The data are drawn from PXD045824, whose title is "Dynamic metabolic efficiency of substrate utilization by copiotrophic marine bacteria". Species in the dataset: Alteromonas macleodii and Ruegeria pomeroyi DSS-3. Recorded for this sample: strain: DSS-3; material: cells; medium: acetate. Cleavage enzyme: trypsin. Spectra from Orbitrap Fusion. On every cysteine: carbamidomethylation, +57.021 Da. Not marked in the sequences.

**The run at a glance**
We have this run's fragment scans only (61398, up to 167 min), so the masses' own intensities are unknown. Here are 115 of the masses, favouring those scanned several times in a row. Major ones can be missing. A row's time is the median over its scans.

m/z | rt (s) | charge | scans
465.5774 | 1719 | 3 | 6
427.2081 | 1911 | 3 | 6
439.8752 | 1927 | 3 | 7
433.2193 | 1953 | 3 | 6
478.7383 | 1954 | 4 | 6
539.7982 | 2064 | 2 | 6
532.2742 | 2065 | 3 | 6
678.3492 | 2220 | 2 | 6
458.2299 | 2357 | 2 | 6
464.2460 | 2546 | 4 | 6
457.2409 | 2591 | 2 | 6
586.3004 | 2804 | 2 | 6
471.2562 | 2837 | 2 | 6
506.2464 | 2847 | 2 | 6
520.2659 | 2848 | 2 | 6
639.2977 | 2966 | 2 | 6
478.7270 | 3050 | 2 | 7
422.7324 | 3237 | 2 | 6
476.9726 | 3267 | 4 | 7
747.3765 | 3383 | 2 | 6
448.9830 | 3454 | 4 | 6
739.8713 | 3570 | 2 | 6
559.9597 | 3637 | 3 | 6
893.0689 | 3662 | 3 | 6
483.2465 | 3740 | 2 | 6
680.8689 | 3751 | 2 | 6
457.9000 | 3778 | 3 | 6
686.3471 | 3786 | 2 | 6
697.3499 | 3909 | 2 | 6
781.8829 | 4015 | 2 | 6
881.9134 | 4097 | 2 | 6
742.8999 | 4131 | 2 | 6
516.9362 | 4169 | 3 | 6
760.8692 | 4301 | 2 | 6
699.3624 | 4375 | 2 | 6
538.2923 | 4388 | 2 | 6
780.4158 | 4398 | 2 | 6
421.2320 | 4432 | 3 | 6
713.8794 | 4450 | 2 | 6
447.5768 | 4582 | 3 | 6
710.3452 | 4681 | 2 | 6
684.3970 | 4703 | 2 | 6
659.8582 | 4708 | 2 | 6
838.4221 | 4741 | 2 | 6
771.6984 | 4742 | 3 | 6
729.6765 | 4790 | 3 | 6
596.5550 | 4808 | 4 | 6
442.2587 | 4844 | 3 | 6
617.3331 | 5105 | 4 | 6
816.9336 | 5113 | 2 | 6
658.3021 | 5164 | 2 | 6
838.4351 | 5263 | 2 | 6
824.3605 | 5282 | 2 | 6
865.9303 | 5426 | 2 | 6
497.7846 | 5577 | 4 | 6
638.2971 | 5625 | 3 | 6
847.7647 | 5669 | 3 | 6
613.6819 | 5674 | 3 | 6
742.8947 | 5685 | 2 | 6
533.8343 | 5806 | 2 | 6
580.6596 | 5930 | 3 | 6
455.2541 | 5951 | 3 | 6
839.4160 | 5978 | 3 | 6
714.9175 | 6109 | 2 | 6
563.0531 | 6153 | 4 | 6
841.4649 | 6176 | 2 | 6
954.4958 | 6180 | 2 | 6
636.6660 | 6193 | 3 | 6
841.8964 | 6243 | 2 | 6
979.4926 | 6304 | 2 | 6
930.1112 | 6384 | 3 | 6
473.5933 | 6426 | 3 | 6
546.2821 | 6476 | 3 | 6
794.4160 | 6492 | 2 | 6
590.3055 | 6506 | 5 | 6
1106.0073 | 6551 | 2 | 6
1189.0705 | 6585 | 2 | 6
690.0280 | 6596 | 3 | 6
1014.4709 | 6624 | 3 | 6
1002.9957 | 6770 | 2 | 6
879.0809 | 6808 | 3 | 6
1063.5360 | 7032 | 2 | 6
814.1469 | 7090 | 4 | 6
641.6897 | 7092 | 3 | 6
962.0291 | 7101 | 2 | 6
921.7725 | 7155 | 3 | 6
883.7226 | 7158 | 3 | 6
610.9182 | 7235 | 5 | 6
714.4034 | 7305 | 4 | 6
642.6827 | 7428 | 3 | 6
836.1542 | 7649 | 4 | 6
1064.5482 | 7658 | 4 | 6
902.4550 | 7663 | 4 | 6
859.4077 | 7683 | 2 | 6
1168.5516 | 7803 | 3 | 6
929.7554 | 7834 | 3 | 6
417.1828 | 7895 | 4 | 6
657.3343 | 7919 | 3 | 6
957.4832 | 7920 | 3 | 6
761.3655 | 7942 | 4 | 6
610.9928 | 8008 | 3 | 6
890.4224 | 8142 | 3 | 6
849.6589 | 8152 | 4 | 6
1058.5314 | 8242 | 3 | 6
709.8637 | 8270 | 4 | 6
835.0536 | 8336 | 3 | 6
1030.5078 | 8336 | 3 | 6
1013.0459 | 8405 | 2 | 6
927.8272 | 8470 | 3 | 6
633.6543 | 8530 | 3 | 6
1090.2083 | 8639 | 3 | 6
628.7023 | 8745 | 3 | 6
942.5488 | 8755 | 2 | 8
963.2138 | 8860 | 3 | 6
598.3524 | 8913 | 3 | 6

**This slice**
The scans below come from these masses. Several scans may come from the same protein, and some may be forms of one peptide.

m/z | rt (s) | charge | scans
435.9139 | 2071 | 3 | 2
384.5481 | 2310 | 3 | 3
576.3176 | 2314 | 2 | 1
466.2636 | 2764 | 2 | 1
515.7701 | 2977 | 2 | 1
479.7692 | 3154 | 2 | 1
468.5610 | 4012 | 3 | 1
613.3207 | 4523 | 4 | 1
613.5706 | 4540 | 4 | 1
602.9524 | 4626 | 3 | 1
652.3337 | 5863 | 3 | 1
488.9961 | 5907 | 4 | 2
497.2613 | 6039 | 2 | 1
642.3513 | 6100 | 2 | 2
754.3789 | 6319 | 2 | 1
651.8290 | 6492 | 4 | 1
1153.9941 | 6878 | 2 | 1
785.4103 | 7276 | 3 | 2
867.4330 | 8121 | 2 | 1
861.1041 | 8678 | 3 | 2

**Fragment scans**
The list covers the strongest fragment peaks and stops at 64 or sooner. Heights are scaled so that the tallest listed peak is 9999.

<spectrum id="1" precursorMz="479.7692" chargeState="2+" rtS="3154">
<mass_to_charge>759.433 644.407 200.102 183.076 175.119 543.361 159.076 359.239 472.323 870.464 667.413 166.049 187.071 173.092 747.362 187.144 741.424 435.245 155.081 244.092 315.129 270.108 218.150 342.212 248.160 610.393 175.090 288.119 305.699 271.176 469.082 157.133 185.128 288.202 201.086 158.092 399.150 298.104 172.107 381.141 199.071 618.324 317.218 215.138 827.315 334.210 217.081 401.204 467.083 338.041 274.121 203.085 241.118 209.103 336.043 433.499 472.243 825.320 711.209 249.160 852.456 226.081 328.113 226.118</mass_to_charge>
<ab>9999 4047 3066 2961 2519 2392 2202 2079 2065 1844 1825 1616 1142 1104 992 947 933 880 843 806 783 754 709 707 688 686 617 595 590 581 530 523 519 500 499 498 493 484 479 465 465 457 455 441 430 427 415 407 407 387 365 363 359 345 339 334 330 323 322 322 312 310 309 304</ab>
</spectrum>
First choice: AQDTAIAIR
Probability: 99%
What each peak is: 175.12 y1 | 288.20 y2 | 359.24 y3 | 472.32 y4 | 543.36 y5 | 644.41 y6 | 759.43 y7 | 200.10 b2 | 315.13 b3 | 158.09 y1-17 | 271.18 y2-17 | 342.21 y3-17 | 741.42 y7-18 | 870.46 y8-17 | 435.25 y8-18^2+ | 183.08 b2-17 | 298.10 b3-17 | 399.15 b4-17 | 172.11 a2 | 155.08 int. TA-18 | 157.13 int. AI-28 | 173.09 int. TA | 185.13 int. AI | 199.07 int. DT-18 | 217.08 int. DT | 244.09 int. QD | 270.11 int. DTA-18 | 288.12 int. DTA | 401.20 int. DTAI

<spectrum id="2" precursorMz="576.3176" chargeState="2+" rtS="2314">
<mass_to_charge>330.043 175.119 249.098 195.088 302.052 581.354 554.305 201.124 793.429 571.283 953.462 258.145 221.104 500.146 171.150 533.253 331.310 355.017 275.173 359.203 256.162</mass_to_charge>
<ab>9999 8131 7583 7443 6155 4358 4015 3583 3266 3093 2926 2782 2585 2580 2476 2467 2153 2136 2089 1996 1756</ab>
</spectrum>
First choice: TTRPDGVHLR
Probability: 90%
What each peak is: 175.12 y1 | 581.35 y5 | 793.43 y7 | 359.20 b3 | 571.28 b5

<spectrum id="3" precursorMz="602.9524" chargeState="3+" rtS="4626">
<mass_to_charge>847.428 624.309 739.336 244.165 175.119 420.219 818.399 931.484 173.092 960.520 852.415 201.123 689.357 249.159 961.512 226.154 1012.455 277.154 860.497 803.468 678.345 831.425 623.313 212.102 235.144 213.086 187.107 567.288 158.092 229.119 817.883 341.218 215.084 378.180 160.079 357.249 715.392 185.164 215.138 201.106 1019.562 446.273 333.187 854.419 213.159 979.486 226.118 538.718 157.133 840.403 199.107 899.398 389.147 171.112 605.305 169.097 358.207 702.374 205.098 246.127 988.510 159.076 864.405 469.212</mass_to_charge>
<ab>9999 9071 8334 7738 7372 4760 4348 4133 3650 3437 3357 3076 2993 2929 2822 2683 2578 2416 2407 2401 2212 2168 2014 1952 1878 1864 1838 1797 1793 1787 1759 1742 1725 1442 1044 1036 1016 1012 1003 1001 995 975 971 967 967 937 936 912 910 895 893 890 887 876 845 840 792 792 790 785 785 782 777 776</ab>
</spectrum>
First choice: ATPSHSTLCLDGFSSAR
Probability: 99%
What each peak is: 175.12 y1 | 333.19 y3 | 420.22 y4 | 567.29 y5 | 624.31 y6 | 739.34 y7 | 852.42 y8 | 1012.46 y9 | 817.88 y15^2+ | 173.09 b2 | 158.09 y1-17 | 469.21 b9-18^2+ | 389.15 int. CLD | 623.31 int. PSHSTL

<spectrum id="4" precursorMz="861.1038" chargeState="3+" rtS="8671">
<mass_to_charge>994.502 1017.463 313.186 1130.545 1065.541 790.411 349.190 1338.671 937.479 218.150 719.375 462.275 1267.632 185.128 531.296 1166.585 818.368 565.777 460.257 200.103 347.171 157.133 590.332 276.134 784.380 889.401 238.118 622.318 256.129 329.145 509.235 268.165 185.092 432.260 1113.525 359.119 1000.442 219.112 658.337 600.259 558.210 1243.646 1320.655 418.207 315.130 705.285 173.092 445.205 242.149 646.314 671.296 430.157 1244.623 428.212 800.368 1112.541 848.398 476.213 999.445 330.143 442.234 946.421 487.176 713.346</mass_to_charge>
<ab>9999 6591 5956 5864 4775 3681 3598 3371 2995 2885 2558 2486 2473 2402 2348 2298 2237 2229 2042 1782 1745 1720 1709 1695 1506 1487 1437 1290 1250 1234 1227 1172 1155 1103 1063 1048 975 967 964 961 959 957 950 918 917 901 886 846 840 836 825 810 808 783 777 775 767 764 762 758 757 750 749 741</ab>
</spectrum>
First choice: LAQFAGDDAQLIATTAGFAEQLMAK
Probability: 99%
What each peak is: 218.15 y2 | 349.19 y3 | 462.28 y4 | 590.33 y5 | 719.38 y6 | 790.41 y7 | 937.48 y8 | 994.50 y9 | 1065.54 y10 | 1166.59 y11 | 1267.63 y12 | 1338.67 y13 | 185.13 b2 | 313.19 b3 | 460.26 b4 | 531.30 b5 | 818.37 b8 | 889.40 b9 | 1017.46 b10 | 1130.55 b11 | 1320.66 y13-18 | 999.45 b10-18 | 1000.44 b10-17 | 1112.54 b11-18 | 1113.53 b11-17 | 157.13 a2 | 432.26 a4 | 173.09 int. AT | 200.10 int. AQ | 219.11 int. FA | 242.15 int. QL | 276.13 int. QF | 315.13 int. DAQ | 329.15 int. AEQ | 347.17 int. AQF | 359.12 int. AGDD | 418.21 int. AQFA | 428.21 int. DAQL | 430.16 int. DDAQ | 476.21 int. FAEQ

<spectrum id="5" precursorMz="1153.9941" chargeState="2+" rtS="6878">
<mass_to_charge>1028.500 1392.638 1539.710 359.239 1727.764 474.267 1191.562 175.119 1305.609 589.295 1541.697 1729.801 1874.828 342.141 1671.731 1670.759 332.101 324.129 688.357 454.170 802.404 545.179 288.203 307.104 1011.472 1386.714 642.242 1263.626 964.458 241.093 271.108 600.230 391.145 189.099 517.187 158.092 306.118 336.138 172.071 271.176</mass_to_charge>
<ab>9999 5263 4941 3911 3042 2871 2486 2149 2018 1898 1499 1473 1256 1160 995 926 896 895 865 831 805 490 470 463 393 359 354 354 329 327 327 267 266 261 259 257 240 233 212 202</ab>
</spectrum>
First choice: GNCTFGMFSNYPENVDDALR
Probability: 99%
What each peak is: 175.12 y1 | 288.20 y2 | 359.24 y3 | 474.27 y4 | 589.30 y5 | 688.36 y6 | 802.40 y7 | 1028.50 y9 | 1191.56 y10 | 1305.61 y11 | 1392.64 y12 | 1539.71 y13 | 1670.76 y14 | 1727.76 y15 | 1874.83 y16 | 172.07 b2 | 332.10 b3 | 158.09 y1-17 | 271.18 y2-17 | 1011.47 y9-17 | 336.14 int. FGM

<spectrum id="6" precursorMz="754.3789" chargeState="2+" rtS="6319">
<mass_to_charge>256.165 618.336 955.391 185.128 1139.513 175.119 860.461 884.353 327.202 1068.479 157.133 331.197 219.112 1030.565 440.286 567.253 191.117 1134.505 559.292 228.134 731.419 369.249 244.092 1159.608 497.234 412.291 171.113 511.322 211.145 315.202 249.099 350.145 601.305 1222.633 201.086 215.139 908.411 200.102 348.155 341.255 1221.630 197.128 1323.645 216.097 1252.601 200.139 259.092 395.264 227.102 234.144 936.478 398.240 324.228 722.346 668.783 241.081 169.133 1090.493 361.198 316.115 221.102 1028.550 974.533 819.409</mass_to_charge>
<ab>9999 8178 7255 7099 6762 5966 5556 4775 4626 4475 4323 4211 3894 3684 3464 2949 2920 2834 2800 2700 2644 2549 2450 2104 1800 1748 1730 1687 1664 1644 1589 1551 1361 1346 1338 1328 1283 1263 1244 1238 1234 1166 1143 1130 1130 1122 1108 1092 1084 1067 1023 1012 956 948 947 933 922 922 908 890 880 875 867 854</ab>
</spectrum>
First choice: ALAIALAMGEGYGDR
Probability: 99%
What each peak is: 175.12 y1 | 567.25 y5 | 884.35 y8 | 955.39 y9 | 1068.48 y10 | 1139.51 y11 | 1252.60 y12 | 1323.65 y13 | 185.13 b2 | 256.17 b3 | 369.25 b4 | 440.29 b5 | 157.13 a2 | 341.26 a4 | 412.29 a5 | 244.09 int. GEG
Probably mixed in: FAEEGIEIPFAQR (2+), giving 219.11 b2 | 348.16 b3 | 618.34 y5 | 731.42 y6 | 860.46 y7 | 1030.57 y9 | 1159.61 y10

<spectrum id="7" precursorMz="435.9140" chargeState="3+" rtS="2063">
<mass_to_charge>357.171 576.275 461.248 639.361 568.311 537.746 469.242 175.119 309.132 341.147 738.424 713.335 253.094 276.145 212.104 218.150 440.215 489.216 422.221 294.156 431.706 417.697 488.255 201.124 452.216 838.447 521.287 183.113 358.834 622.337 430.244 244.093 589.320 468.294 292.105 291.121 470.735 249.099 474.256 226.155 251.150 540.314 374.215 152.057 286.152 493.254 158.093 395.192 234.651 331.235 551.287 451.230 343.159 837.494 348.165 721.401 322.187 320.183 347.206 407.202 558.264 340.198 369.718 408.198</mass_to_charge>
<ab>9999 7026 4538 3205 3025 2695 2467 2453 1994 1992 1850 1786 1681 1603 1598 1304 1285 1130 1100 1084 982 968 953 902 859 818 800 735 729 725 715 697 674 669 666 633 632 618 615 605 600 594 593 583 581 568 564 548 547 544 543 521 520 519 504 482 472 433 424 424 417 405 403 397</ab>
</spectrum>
First choice: KPNEVVGNHIAK
Probability: 99%
What each peak is: 218.15 y2 | 331.24 y3 | 468.29 y4 | 234.65 y4^2+ | 639.36 y6 | 320.18 y6^2+ | 738.42 y7 | 369.72 y7^2+ | 837.49 y8 | 589.32 y11^2+ | 226.16 b2 | 340.20 b3 | 469.24 b4 | 568.31 b5 | 838.45 b8 | 488.26 b9^2+ | 201.12 y2-17 | 622.34 y6-17 | 721.40 y7-17 | 322.19 b3-18 | 451.23 b4-18 | 452.22 b4-17 | 551.29 b5-17 | 276.15 b5-17^2+ | 540.31 a5 | 430.24 p-17^3+ | 309.13 int. GNH | 341.15 int. PNE | 343.16 int. NEV | 408.20 int. VGNH | 440.22 int. PNEV

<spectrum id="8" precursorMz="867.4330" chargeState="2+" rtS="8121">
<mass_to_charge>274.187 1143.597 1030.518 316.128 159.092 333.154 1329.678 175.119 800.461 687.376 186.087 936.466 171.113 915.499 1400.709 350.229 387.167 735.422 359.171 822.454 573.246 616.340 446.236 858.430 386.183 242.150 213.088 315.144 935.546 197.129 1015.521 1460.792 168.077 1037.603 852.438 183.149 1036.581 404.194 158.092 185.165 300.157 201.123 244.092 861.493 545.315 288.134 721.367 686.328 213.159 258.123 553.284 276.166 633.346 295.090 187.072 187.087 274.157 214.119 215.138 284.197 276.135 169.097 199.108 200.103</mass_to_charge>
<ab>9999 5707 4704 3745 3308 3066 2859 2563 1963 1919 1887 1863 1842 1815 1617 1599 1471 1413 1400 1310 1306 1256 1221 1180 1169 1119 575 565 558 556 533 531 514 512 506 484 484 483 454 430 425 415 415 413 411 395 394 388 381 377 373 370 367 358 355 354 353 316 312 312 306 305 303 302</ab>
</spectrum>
First choice: QGFAWLDDLAAVGDVR via the M+1 peak
Probability: 99%
What each peak is: 175.12 y1 | 274.19 y2 | 446.24 y4 | 616.34 y6 | 687.38 y7 | 800.46 y8 | 915.50 y9 | 1030.52 y10 | 1143.60 y11 | 1329.68 y12 | 1400.71 y13 | 186.09 b2 | 333.15 b3 | 404.19 b4 | 168.08 b2-18 | 315.14 b3-18 | 316.13 b3-17 | 386.18 b4-18 | 387.17 b4-17 | 573.25 b5-17 | 686.33 b6-17 | 158.09 a2 | 858.43 p-17^2+ | 171.11 int. AV | 242.15 int. AAV | 258.12 int. AW | 276.14 int. GFA | 300.16 int. DLA | 159.09 imm W

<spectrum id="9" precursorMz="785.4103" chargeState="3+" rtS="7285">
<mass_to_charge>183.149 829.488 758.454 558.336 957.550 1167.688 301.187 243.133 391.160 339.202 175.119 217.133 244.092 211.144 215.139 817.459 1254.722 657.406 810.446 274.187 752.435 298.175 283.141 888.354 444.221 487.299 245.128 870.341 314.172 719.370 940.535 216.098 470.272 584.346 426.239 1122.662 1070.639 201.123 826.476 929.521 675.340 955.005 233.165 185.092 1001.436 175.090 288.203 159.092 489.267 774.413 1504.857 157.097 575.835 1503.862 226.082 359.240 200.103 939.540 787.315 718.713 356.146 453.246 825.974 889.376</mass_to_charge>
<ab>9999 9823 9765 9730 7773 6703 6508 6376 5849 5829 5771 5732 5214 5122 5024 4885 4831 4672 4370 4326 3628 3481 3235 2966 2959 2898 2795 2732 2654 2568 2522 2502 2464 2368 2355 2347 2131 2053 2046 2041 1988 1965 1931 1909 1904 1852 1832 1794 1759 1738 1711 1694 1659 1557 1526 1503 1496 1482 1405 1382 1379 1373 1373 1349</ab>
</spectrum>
First choice: IEAADDGDTLVSPLQATVAQAIR
Probability: 99%
What each peak is: 175.12 y1 | 288.20 y2 | 359.24 y3 | 487.30 y4 | 558.34 y5 | 657.41 y6 | 758.45 y7 | 829.49 y8 | 957.55 y9 | 1070.64 y10 | 1167.69 y11 | 584.35 y11^2+ | 1254.72 y12 | 243.13 b2 | 314.17 b3 | 787.32 b8 | 888.35 b9 | 1001.44 b10 | 470.27 y4-17 | 939.54 y9-18 | 575.84 y11-17^2+ | 870.34 b9-18 | 215.14 a2 | 157.10 int. SP-28 | 183.15 int. PL-28 | 185.09 int. SP | 200.10 int. QA | 201.12 int. TV | 211.14 int. PL | 298.18 int. SPL | 339.20 int. PLQ
Probably mixed in: NEFLSIFPNAVAIKPVAGPDVR (3+), giving 244.09 b2 | 274.19 y2 | 391.16 b3 | 810.45 y8 | 1122.66 y11 | 1503.86 y15

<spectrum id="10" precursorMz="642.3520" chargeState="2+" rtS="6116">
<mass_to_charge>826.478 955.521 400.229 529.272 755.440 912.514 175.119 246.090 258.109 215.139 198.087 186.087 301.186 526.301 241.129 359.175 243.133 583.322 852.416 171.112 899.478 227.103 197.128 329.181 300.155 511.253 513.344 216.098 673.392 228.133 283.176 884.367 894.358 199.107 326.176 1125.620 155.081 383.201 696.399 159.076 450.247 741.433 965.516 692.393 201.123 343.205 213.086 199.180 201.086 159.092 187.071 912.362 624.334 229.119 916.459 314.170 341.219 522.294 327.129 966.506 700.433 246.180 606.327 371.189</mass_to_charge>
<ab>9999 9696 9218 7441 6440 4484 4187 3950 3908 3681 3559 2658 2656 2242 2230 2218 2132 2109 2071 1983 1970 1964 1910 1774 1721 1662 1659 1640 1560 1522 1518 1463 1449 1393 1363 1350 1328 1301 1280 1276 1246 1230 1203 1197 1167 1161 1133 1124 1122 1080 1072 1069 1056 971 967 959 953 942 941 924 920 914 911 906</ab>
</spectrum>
First choice: GTGLEALIEGPAR
Probability: 99%
What each peak is: 175.12 y1 | 343.21 y3 | 400.23 y4 | 826.48 y8 | 955.52 y9 | 1125.62 y11 | 159.08 b2 | 216.10 b3 | 329.18 b4 | 383.20 y4-17 | 198.09 b3-18 | 511.25 b6-18 | 624.33 b7-18 | 301.19 a4 | 155.08 int. GP | 171.11 int. GL | 187.07 int. EG | 201.09 int. EA | 215.14 int. LE-28 | 243.13 int. LE | 300.16 int. GLE | 314.17 int. LEA
Probably mixed in: AGEIPDLVALER (2+), giving 258.11 b3 | 371.19 b4 | 700.43 y6 | 912.51 y8

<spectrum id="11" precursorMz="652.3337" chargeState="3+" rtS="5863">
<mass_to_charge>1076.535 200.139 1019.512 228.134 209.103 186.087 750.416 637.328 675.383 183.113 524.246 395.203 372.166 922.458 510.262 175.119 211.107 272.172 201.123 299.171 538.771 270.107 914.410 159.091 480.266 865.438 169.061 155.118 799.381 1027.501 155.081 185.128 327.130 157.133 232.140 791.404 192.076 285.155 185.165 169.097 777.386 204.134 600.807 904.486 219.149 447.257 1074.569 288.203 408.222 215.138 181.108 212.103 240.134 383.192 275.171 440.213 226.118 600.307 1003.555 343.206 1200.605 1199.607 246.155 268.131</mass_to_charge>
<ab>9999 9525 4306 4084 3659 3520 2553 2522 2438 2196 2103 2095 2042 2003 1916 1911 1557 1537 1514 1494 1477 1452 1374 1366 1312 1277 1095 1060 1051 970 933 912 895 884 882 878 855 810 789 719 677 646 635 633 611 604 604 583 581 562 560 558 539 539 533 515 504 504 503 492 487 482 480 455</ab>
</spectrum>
First choice: AHYPAATTLLDGFDHAPR via the M+2 peak
Probability: 90%
What each peak is: 175.12 y1 | 272.17 y2 | 343.21 y3 | 480.27 y4 | 799.38 y7 | 914.41 y8 | 1027.50 y9 | 791.40 y15^2+ | 209.10 b2 | 372.17 b3 | 181.11 a2

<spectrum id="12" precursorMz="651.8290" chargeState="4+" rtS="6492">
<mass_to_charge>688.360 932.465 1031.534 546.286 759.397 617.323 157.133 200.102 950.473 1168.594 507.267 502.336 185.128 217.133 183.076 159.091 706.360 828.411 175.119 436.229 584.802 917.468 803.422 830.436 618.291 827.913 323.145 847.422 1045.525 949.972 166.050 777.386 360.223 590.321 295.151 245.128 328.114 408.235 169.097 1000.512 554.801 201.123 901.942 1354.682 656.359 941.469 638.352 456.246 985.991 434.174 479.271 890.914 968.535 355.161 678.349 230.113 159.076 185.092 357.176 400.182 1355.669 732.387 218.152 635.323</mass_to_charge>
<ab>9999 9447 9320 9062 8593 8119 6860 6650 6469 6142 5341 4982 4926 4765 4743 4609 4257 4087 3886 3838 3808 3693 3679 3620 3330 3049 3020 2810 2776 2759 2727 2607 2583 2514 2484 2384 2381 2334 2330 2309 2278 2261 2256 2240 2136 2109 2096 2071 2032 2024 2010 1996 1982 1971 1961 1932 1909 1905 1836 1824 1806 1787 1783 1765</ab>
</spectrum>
First choice: AQGAGHLAPFTGAAWHVEADDLTLR
Probability: 99%
What each peak is: 175.12 y1 | 502.34 y4 | 732.39 y6 | 932.47 y8 | 1031.53 y9 | 1168.59 y10 | 584.80 y10^2+ | 1354.68 y11 | 777.39 y14^2+ | 827.91 y15^2+ | 949.97 y17^2+ | 200.10 b2 | 635.32 b7 | 706.36 b8 | 803.42 b9 | 950.47 b10 | 507.27 y9-18^2+ | 941.47 y17-17^2+ | 183.08 b2-17 | 617.32 b7-18 | 618.29 b7-17 | 688.36 b8-18 | 828.41 b17-17^2+ | 159.08 int. TG | 169.10 int. AP | 217.13 int. PF-28 | 230.11 int. TGA | 245.13 int. PF | 323.15 int. GAGH | 159.09 imm W
Probably mixed in: ALGDVTVLAAGASAAAAGEAAAK (3+), giving 185.13 b2 | 218.15 y2 | 357.18 b4 | 360.22 y4 | 456.25 b5 | 546.29 y6 | 656.36 b7 | 759.40 y9 | 830.44 y10 | 917.47 y11 | 968.54 b11 | 1045.53 y13

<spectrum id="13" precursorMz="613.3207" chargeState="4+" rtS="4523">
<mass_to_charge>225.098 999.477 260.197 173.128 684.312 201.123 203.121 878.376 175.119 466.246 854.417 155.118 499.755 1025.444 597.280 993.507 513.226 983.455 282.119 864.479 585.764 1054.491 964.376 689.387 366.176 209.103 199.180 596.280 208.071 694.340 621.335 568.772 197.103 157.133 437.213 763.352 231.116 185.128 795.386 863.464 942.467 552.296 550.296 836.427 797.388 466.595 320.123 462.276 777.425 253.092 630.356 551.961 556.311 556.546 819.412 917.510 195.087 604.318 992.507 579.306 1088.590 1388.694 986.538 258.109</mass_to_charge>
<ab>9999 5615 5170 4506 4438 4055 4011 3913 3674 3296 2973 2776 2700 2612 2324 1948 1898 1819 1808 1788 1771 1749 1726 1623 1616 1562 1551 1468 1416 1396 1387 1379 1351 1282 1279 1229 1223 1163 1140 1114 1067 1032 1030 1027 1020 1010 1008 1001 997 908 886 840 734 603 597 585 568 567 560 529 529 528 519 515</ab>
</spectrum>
First choice: LDHALAASGVKPVHAEGLSMGYAR
Probability: 99%
What each peak is: 175.12 y1 | 597.28 y5 | 684.31 y6 | 797.39 y7 | 854.42 y8 | 983.46 y9 | 1054.49 y10 | 596.28 y11^2+ | 694.34 y13^2+ | 366.18 b3 | 437.21 b4 | 550.30 b5 | 621.34 b6 | 836.43 b9 | 630.36 b13^2+ | 551.96 b17^3+ | 942.47 y19-17^2+ | 201.12 a2 | 258.11 int. AEG | 552.30 b17^3+ isotope

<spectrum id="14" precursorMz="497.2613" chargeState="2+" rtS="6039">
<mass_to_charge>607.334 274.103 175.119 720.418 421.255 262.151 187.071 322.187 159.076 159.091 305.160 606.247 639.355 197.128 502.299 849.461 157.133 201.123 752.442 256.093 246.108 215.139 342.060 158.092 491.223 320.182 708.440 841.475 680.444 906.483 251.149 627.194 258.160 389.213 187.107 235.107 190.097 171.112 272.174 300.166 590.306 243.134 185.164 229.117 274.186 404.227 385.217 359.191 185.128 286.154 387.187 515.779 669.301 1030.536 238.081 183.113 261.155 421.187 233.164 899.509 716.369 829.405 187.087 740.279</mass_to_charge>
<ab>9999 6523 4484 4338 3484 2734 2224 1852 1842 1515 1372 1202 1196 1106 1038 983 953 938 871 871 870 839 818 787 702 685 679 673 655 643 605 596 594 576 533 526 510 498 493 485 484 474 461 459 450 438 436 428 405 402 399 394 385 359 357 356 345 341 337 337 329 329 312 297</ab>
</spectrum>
First choice: SGEIWVFR
Probability: 99%
What each peak is: 175.12 y1 | 322.19 y2 | 421.26 y3 | 607.33 y4 | 720.42 y5 | 849.46 y6 | 906.48 y7 | 274.10 b3 | 387.19 b4 | 158.09 y1-17 | 305.16 y2-17 | 404.23 y3-17 | 590.31 y4-17 | 256.09 b3-18 | 246.11 a3 | 359.19 a4 | 159.08 int. GE-28 | 187.07 int. GE | 215.14 int. EI-28 | 243.13 int. EI | 258.16 int. WV-28 | 286.15 int. WV | 159.09 imm W

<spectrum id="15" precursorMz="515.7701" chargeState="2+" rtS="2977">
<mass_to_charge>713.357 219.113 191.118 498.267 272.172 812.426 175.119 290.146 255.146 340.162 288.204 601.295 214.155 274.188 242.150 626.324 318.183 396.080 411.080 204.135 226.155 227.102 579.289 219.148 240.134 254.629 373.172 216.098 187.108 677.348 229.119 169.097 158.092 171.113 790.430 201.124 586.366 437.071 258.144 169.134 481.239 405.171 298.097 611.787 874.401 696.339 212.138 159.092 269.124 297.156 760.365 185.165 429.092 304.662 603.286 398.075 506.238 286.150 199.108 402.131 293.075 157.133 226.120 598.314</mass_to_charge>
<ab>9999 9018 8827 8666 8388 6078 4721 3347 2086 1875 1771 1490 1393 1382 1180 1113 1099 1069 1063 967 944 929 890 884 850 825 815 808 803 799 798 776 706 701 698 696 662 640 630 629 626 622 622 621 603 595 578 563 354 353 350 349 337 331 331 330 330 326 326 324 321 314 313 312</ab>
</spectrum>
First choice: AFVSQPEPR
Probability: 99%
What each peak is: 175.12 y1 | 272.17 y2 | 498.27 y4 | 626.32 y5 | 713.36 y6 | 812.43 y7 | 219.11 b2 | 318.18 b3 | 158.09 y1-17 | 255.15 y2-17 | 481.24 y4-17 | 304.66 y5-18^2+ | 191.12 a2 | 169.10 int. VS-18 | 187.11 int. VS | 199.11 int. PE-28 | 216.10 int. SQ | 226.12 int. QP | 227.10 int. PE

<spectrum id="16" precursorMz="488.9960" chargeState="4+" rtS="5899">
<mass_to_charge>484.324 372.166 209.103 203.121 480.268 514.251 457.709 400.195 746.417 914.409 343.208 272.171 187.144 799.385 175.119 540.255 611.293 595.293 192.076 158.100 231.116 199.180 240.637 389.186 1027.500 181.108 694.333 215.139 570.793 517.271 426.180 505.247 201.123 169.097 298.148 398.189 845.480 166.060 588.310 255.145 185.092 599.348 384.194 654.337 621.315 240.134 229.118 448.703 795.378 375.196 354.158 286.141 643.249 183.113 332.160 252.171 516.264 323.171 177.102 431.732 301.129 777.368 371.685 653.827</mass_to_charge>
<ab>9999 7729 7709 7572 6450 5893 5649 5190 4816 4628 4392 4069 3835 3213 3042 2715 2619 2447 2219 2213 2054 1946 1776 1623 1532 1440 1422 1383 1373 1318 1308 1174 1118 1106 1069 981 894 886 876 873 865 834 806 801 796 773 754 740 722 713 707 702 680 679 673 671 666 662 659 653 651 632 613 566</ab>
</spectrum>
First choice: AHYPAATTLLDGFDHAPR
Probability: 99%
What each peak is: 175.12 y1 | 272.17 y2 | 343.21 y3 | 480.27 y4 | 240.64 y4^2+ | 595.29 y5 | 298.15 y5^2+ | 371.69 y6^2+ | 799.39 y7 | 400.20 y7^2+ | 914.41 y8 | 457.71 y8^2+ | 1027.50 y9 | 514.25 y9^2+ | 570.79 y10^2+ | 621.32 y11^2+ | 209.10 b2 | 372.17 b3 | 540.26 b5 | 611.29 b6 | 255.15 y2-17 | 448.70 y8-18^2+ | 505.25 y9-18^2+ | 354.16 b3-18 | 694.33 b7-18 | 795.38 b8-18 | 398.19 b8-18^2+ | 181.11 a2 | 169.10 int. PA | 187.14 int. TL-28 | 201.12 int. LD-28 | 215.14 int. TL | 229.12 int. LD | 240.13 int. PAA | 286.14 int. LDG | 301.13 int. HY | 332.16 int. YPA

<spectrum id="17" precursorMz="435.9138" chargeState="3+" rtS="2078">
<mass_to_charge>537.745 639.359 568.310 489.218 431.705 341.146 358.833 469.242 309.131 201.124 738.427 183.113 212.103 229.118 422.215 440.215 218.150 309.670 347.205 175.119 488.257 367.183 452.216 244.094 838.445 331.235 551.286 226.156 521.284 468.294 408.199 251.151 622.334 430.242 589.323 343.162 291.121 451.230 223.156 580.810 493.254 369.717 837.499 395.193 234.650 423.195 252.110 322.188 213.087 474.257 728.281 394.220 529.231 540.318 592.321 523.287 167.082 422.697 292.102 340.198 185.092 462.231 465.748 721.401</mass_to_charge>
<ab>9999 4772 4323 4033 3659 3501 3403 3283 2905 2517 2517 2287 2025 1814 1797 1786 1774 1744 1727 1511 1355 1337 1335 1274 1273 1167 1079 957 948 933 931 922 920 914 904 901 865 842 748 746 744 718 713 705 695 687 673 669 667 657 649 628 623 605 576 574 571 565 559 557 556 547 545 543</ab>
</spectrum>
The same precursor as scan 7 and at about the same time. The peaks in common include scan 7's y3, y4, y4^2+, y6, y7, y7^2+, y8 and y11^2+.
First choice: KPNEVVGNHIAK
Probability: 99%
What each peak is: 218.15 y2 | 331.24 y3 | 468.29 y4 | 234.65 y4^2+ | 639.36 y6 | 738.43 y7 | 369.72 y7^2+ | 837.50 y8 | 589.32 y11^2+ | 226.16 b2 | 340.20 b3 | 469.24 b4 | 568.31 b5 | 838.45 b8 | 488.26 b9^2+ | 201.12 y2-17 | 622.33 y6-17 | 721.40 y7-17 | 580.81 y11-17^2+ | 322.19 b3-18 | 451.23 b4-18 | 452.22 b4-17 | 551.29 b5-17 | 540.32 a5 | 430.24 p-17^3+ | 309.13 int. GNH | 341.15 int. PNE | 343.16 int. NEV | 408.20 int. VGNH | 422.22 int. GNHI | 440.22 int. PNEV

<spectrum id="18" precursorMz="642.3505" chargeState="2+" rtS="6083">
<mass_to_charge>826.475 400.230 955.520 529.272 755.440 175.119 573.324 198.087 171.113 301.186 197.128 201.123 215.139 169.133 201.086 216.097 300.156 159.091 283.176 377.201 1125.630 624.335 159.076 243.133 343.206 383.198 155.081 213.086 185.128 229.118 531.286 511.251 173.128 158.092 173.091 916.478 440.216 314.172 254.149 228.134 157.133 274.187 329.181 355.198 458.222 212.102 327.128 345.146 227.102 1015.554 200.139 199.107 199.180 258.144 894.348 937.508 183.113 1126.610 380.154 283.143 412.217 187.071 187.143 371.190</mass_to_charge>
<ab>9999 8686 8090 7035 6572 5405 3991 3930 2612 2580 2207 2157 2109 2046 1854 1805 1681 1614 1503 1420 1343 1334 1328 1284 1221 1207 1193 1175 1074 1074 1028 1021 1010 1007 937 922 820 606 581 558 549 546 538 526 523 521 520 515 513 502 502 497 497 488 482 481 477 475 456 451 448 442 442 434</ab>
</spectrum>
Same precursor as scan 10. Shared peaks include scan 10's b3, b4, y1, y3, y4, y8, y9 and y11.
First choice: GTGLEALIEGPAR
Probability: 99%
What each peak is: 175.12 y1 | 343.21 y3 | 400.23 y4 | 826.48 y8 | 955.52 y9 | 1125.63 y11 | 159.08 b2 | 216.10 b3 | 329.18 b4 | 458.22 b5 | 755.44 b8 | 158.09 y1-17 | 383.20 y4-17 | 937.51 y9-18 | 198.09 b3-18 | 440.22 b5-18 | 511.25 b6-18 | 624.34 b7-18 | 301.19 a4 | 155.08 int. GP | 157.13 int. AL-28 | 171.11 int. GL | 173.09 int. EA-28 | 185.13 int. AL | 187.07 int. EG | 201.09 int. EA | 215.14 int. LE-28 | 243.13 int. LE | 300.16 int. GLE | 314.17 int. LEA | 371.19 int. GLEA

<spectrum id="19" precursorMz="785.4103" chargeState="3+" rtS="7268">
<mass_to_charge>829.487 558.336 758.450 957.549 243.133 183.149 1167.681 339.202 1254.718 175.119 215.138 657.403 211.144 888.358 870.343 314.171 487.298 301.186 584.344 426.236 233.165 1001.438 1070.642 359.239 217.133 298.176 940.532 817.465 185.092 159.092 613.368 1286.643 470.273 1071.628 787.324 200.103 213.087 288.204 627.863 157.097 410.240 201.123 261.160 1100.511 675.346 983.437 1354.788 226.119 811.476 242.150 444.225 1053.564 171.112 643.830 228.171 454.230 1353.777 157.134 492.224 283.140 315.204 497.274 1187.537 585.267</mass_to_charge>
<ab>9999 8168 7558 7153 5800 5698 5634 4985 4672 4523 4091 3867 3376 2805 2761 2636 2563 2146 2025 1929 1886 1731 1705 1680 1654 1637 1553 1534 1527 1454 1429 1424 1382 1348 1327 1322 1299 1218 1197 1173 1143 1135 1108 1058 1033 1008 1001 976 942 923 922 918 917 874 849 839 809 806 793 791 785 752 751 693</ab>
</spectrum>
The same precursor as scan 9 and at about the same time. Shared peaks include that scan's y6, y7, y8, y9, y10, y11, y11^2+ and y12.
First choice: IEAADDGDTLVSPLQATVAQAIR
Probability: 99%
What each peak is: 175.12 y1 | 288.20 y2 | 359.24 y3 | 487.30 y4 | 558.34 y5 | 657.40 y6 | 758.45 y7 | 829.49 y8 | 957.55 y9 | 1070.64 y10 | 1167.68 y11 | 584.34 y11^2+ | 1254.72 y12 | 627.86 y12^2+ | 1353.78 y13 | 243.13 b2 | 314.17 b3 | 888.36 b9 | 1001.44 b10 | 1100.51 b11 | 1187.54 b12 | 470.27 y4-17 | 811.48 y8-18 | 870.34 b9-18 | 983.44 b10-18 | 215.14 a2 | 157.10 int. SP-28 | 171.11 int. VA | 183.15 int. PL-28 | 185.09 int. SP | 200.10 int. QA | 201.12 int. TV | 211.14 int. PL | 242.15 int. LQ | 298.18 int. SPL | 339.20 int. PLQ | 410.24 int. PLQA | 426.24 int. SPLQ | 1354.79 y13 isotope

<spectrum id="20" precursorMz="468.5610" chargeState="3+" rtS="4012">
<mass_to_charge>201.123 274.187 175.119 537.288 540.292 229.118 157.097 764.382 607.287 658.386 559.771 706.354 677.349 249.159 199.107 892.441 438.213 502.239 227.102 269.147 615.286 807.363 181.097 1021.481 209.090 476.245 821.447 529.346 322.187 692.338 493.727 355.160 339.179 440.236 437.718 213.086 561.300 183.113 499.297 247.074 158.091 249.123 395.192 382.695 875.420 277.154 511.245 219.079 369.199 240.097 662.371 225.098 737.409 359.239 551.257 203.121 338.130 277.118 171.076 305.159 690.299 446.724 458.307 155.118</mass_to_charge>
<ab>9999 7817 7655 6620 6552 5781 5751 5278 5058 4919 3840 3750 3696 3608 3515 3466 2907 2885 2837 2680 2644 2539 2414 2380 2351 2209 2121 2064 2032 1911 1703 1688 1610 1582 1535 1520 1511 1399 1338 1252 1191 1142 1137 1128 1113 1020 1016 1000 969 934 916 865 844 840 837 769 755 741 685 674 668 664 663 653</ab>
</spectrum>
First choice: GVEPEQSHAFFR
Probability: 99%
What each peak is: 175.12 y1 | 322.19 y2 | 540.29 y4 | 677.35 y5 | 339.18 y5^2+ | 764.38 y6 | 382.70 y6^2+ | 892.44 y7 | 446.72 y7^2+ | 1021.48 y8 | 511.25 y8^2+ | 559.77 y9^2+ | 157.10 b2 | 615.29 b11^2+ | 158.09 y1-17 | 305.16 y2-17 | 875.42 y7-17 | 437.72 y7-18^2+ | 438.21 y7-17^2+ | 502.24 y8-18^2+ | 551.26 y9-17^2+ | 355.16 int. PEQ

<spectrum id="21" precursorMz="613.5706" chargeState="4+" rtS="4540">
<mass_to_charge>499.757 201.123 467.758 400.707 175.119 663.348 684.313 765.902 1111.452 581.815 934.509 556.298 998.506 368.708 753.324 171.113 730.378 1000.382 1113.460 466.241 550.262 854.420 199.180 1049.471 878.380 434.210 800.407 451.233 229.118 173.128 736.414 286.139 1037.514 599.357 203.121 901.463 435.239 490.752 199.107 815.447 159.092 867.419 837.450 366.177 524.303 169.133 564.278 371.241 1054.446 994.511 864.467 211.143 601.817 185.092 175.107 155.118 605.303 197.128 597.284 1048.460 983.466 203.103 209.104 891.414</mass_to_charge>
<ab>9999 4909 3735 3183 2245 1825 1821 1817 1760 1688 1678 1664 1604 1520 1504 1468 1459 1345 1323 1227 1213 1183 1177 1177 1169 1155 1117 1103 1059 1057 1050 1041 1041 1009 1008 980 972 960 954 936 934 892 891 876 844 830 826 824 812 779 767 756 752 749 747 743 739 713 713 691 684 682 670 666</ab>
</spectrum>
First choice: LDHALAASGVKPVHAEGLSMGYAR via the M+1 peak
Probability: 90%
What each peak is: 175.12 y1 | 466.24 y4 | 597.28 y5 | 684.31 y6 | 854.42 y8 | 983.47 y9 | 556.30 y22^4+ | 229.12 b2 | 366.18 b3 | 201.12 a2

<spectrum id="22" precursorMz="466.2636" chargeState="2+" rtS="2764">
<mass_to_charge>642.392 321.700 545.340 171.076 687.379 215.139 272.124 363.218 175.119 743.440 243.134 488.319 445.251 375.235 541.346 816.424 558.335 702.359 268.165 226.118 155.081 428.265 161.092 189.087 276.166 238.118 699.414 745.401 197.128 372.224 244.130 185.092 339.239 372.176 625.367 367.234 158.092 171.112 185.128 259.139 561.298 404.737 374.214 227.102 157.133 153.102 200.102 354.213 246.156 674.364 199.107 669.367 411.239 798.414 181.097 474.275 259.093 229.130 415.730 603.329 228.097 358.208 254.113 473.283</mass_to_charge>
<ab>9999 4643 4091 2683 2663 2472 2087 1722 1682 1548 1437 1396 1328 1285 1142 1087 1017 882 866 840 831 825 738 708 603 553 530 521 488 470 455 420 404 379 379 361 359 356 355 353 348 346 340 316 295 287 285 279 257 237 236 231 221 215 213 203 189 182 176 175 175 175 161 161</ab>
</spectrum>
First choice: STTPGLVTR
Probability: 99%
What each peak is: 175.12 y1 | 276.17 y2 | 375.24 y3 | 488.32 y4 | 545.34 y5 | 642.39 y6 | 321.70 y6^2+ | 743.44 y7 | 372.22 y7^2+ | 189.09 b2 | 158.09 y1-17 | 259.14 y2-17 | 358.21 y3-17 | 625.37 y6-17 | 363.22 y7-18^2+ | 171.08 b2-18 | 272.12 b3-18 | 161.09 a2 | 155.08 int. PG | 171.11 int. GL | 181.10 int. TP-18 | 199.11 int. TP | 268.17 int. PGL | 367.23 int. PGLV
Probably mixed in: LEEIAQAR (2+), giving 243.13 b2 | 246.16 y2 | 372.18 b3 | 374.21 y3 | 445.25 y4 | 558.34 y5 | 687.38 y6 | 816.42 y7

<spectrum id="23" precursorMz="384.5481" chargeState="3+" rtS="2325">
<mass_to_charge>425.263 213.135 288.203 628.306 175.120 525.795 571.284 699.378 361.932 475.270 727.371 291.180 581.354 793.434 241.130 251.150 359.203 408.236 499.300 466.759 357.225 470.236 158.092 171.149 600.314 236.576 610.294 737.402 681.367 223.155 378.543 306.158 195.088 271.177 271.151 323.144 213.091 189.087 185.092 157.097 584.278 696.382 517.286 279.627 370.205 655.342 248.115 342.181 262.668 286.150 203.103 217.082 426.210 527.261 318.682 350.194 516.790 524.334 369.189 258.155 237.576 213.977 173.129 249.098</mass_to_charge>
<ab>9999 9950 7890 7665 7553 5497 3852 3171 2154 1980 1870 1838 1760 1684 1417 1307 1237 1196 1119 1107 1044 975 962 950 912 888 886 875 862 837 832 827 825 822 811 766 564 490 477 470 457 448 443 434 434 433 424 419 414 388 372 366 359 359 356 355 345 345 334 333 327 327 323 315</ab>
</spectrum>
The same neutral mass as scan 2, in a different charge state and at about the same time. The peaks in common include scan 2's b3, b5, y1, y5 and y7.
First choice: TTRPDGVHLR
Probability: 99%
What each peak is: 175.12 y1 | 288.20 y2 | 425.26 y3 | 213.14 y3^2+ | 524.33 y4 | 262.67 y4^2+ | 581.35 y5 | 291.18 y5^2+ | 696.38 y6 | 793.43 y7 | 475.27 y8^2+ | 525.80 y9^2+ | 203.10 b2 | 359.20 b3 | 571.28 b5 | 628.31 b6 | 727.37 b7 | 158.09 y1-17 | 271.18 y2-17 | 408.24 y3-17 | 466.76 y8-17^2+ | 516.79 y9-18^2+ | 517.29 y9-17^2+ | 185.09 b2-18 | 342.18 b3-17 | 610.29 b6-18 | 600.31 a6 | 699.38 a7 | 378.54 p-18^3+ | 157.10 int. GV | 223.16 int. HL-28 | 251.15 int. HL | 258.16 int. TR | 369.19 int. RPD | 426.21 int. RPDG | 470.24 int. TRPD

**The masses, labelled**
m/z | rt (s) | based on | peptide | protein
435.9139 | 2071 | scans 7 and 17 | KPNEVVGNHIAK | ATPase AAA-type core domain-containing protein (Q5LN89)
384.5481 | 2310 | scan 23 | TTRPDGVHLR | ATPase AAA-type core domain-containing protein (Q5LN89)
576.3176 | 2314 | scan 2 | TTRPDGVHLR | ATPase AAA-type core domain-containing protein (Q5LN89)
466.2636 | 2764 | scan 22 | STTPGLVTR | ATPase AAA-type core domain-containing protein (Q5LN89)
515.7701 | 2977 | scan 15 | AFVSQPEPR | Heparinase II/III-like C-terminal domain-containing protein (Q5LN37)
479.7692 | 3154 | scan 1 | AQDTAIAIR | Heparinase II/III-like C-terminal domain-containing protein (Q5LN37)
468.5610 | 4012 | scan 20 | GVEPEQSHAFFR | Heparinase II/III-like C-terminal domain-containing protein (Q5LN37)
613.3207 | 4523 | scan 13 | LDHALAASGVKPVHAEGLSMGYAR | Heparinase II/III-like C-terminal domain-containing protein (Q5LN37)
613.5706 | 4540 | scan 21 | LDHALAASGVKPVHAEGLSMGYAR via the M+1 peak | Heparinase II/III-like C-terminal domain-containing protein (Q5LN37)
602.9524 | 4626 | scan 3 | ATPSHSTLCLDGFSSAR | Heparinase II/III-like C-terminal domain-containing protein (Q5LN37)
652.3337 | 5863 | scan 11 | AHYPAATTLLDGFDHAPR via the M+2 peak | ATPase AAA-type core domain-containing protein (Q5LN89)
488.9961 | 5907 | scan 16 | AHYPAATTLLDGFDHAPR | ATPase AAA-type core domain-containing protein (Q5LN89)
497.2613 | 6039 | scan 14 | SGEIWVFR | Heparinase II/III-like C-terminal domain-containing protein (Q5LN37)
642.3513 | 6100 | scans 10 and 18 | GTGLEALIEGPAR | Heparinase II/III-like C-terminal domain-containing protein (Q5LN37)
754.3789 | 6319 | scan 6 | ALAIALAMGEGYGDR | ATPase AAA-type core domain-containing protein (Q5LN89)
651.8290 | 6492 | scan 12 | AQGAGHLAPFTGAAWHVEADDLTLR | ATPase AAA-type core domain-containing protein (Q5LN89)
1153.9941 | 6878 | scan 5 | GNCTFGMFSNYPENVDDALR | ATPase AAA-type core domain-containing protein (Q5LN89)
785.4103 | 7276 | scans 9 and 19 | IEAADDGDTLVSPLQATVAQAIR | ATPase AAA-type core domain-containing protein (Q5LN89)
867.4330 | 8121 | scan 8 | QGFAWLDDLAAVGDVR via the M+1 peak | Heparinase II/III-like C-terminal domain-containing protein (Q5LN37)
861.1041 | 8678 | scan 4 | LAQFAGDDAQLIATTAGFAEQLMAK | ATPase AAA-type core domain-containing protein (Q5LN89)

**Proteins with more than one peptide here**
- Scans 1, 3, 8, 10, 13, 14, 15, 18, 20 and 21: 8 peptides of Heparinase II/III-like C-terminal domain-containing protein (SPO3375, Q5LN37). These scans cover residues 25-33, 78-93, 139-150, 282-305, 365-381, 388-400, 500-507 and 555-563 of its 573 residues.
- Scans 2, 4, 5, 6, 7, 9, 11, 12, 16, 17, 19, 22 and 23: 9 peptides of ATPase AAA-type core domain-containing protein (SPO3323, Q5LN89). These scans cover residues 17-34, 59-67, 69-78, 81-103, 105-119, 202-226, 231-255, 274-285 and 427-446 of its 645 residues.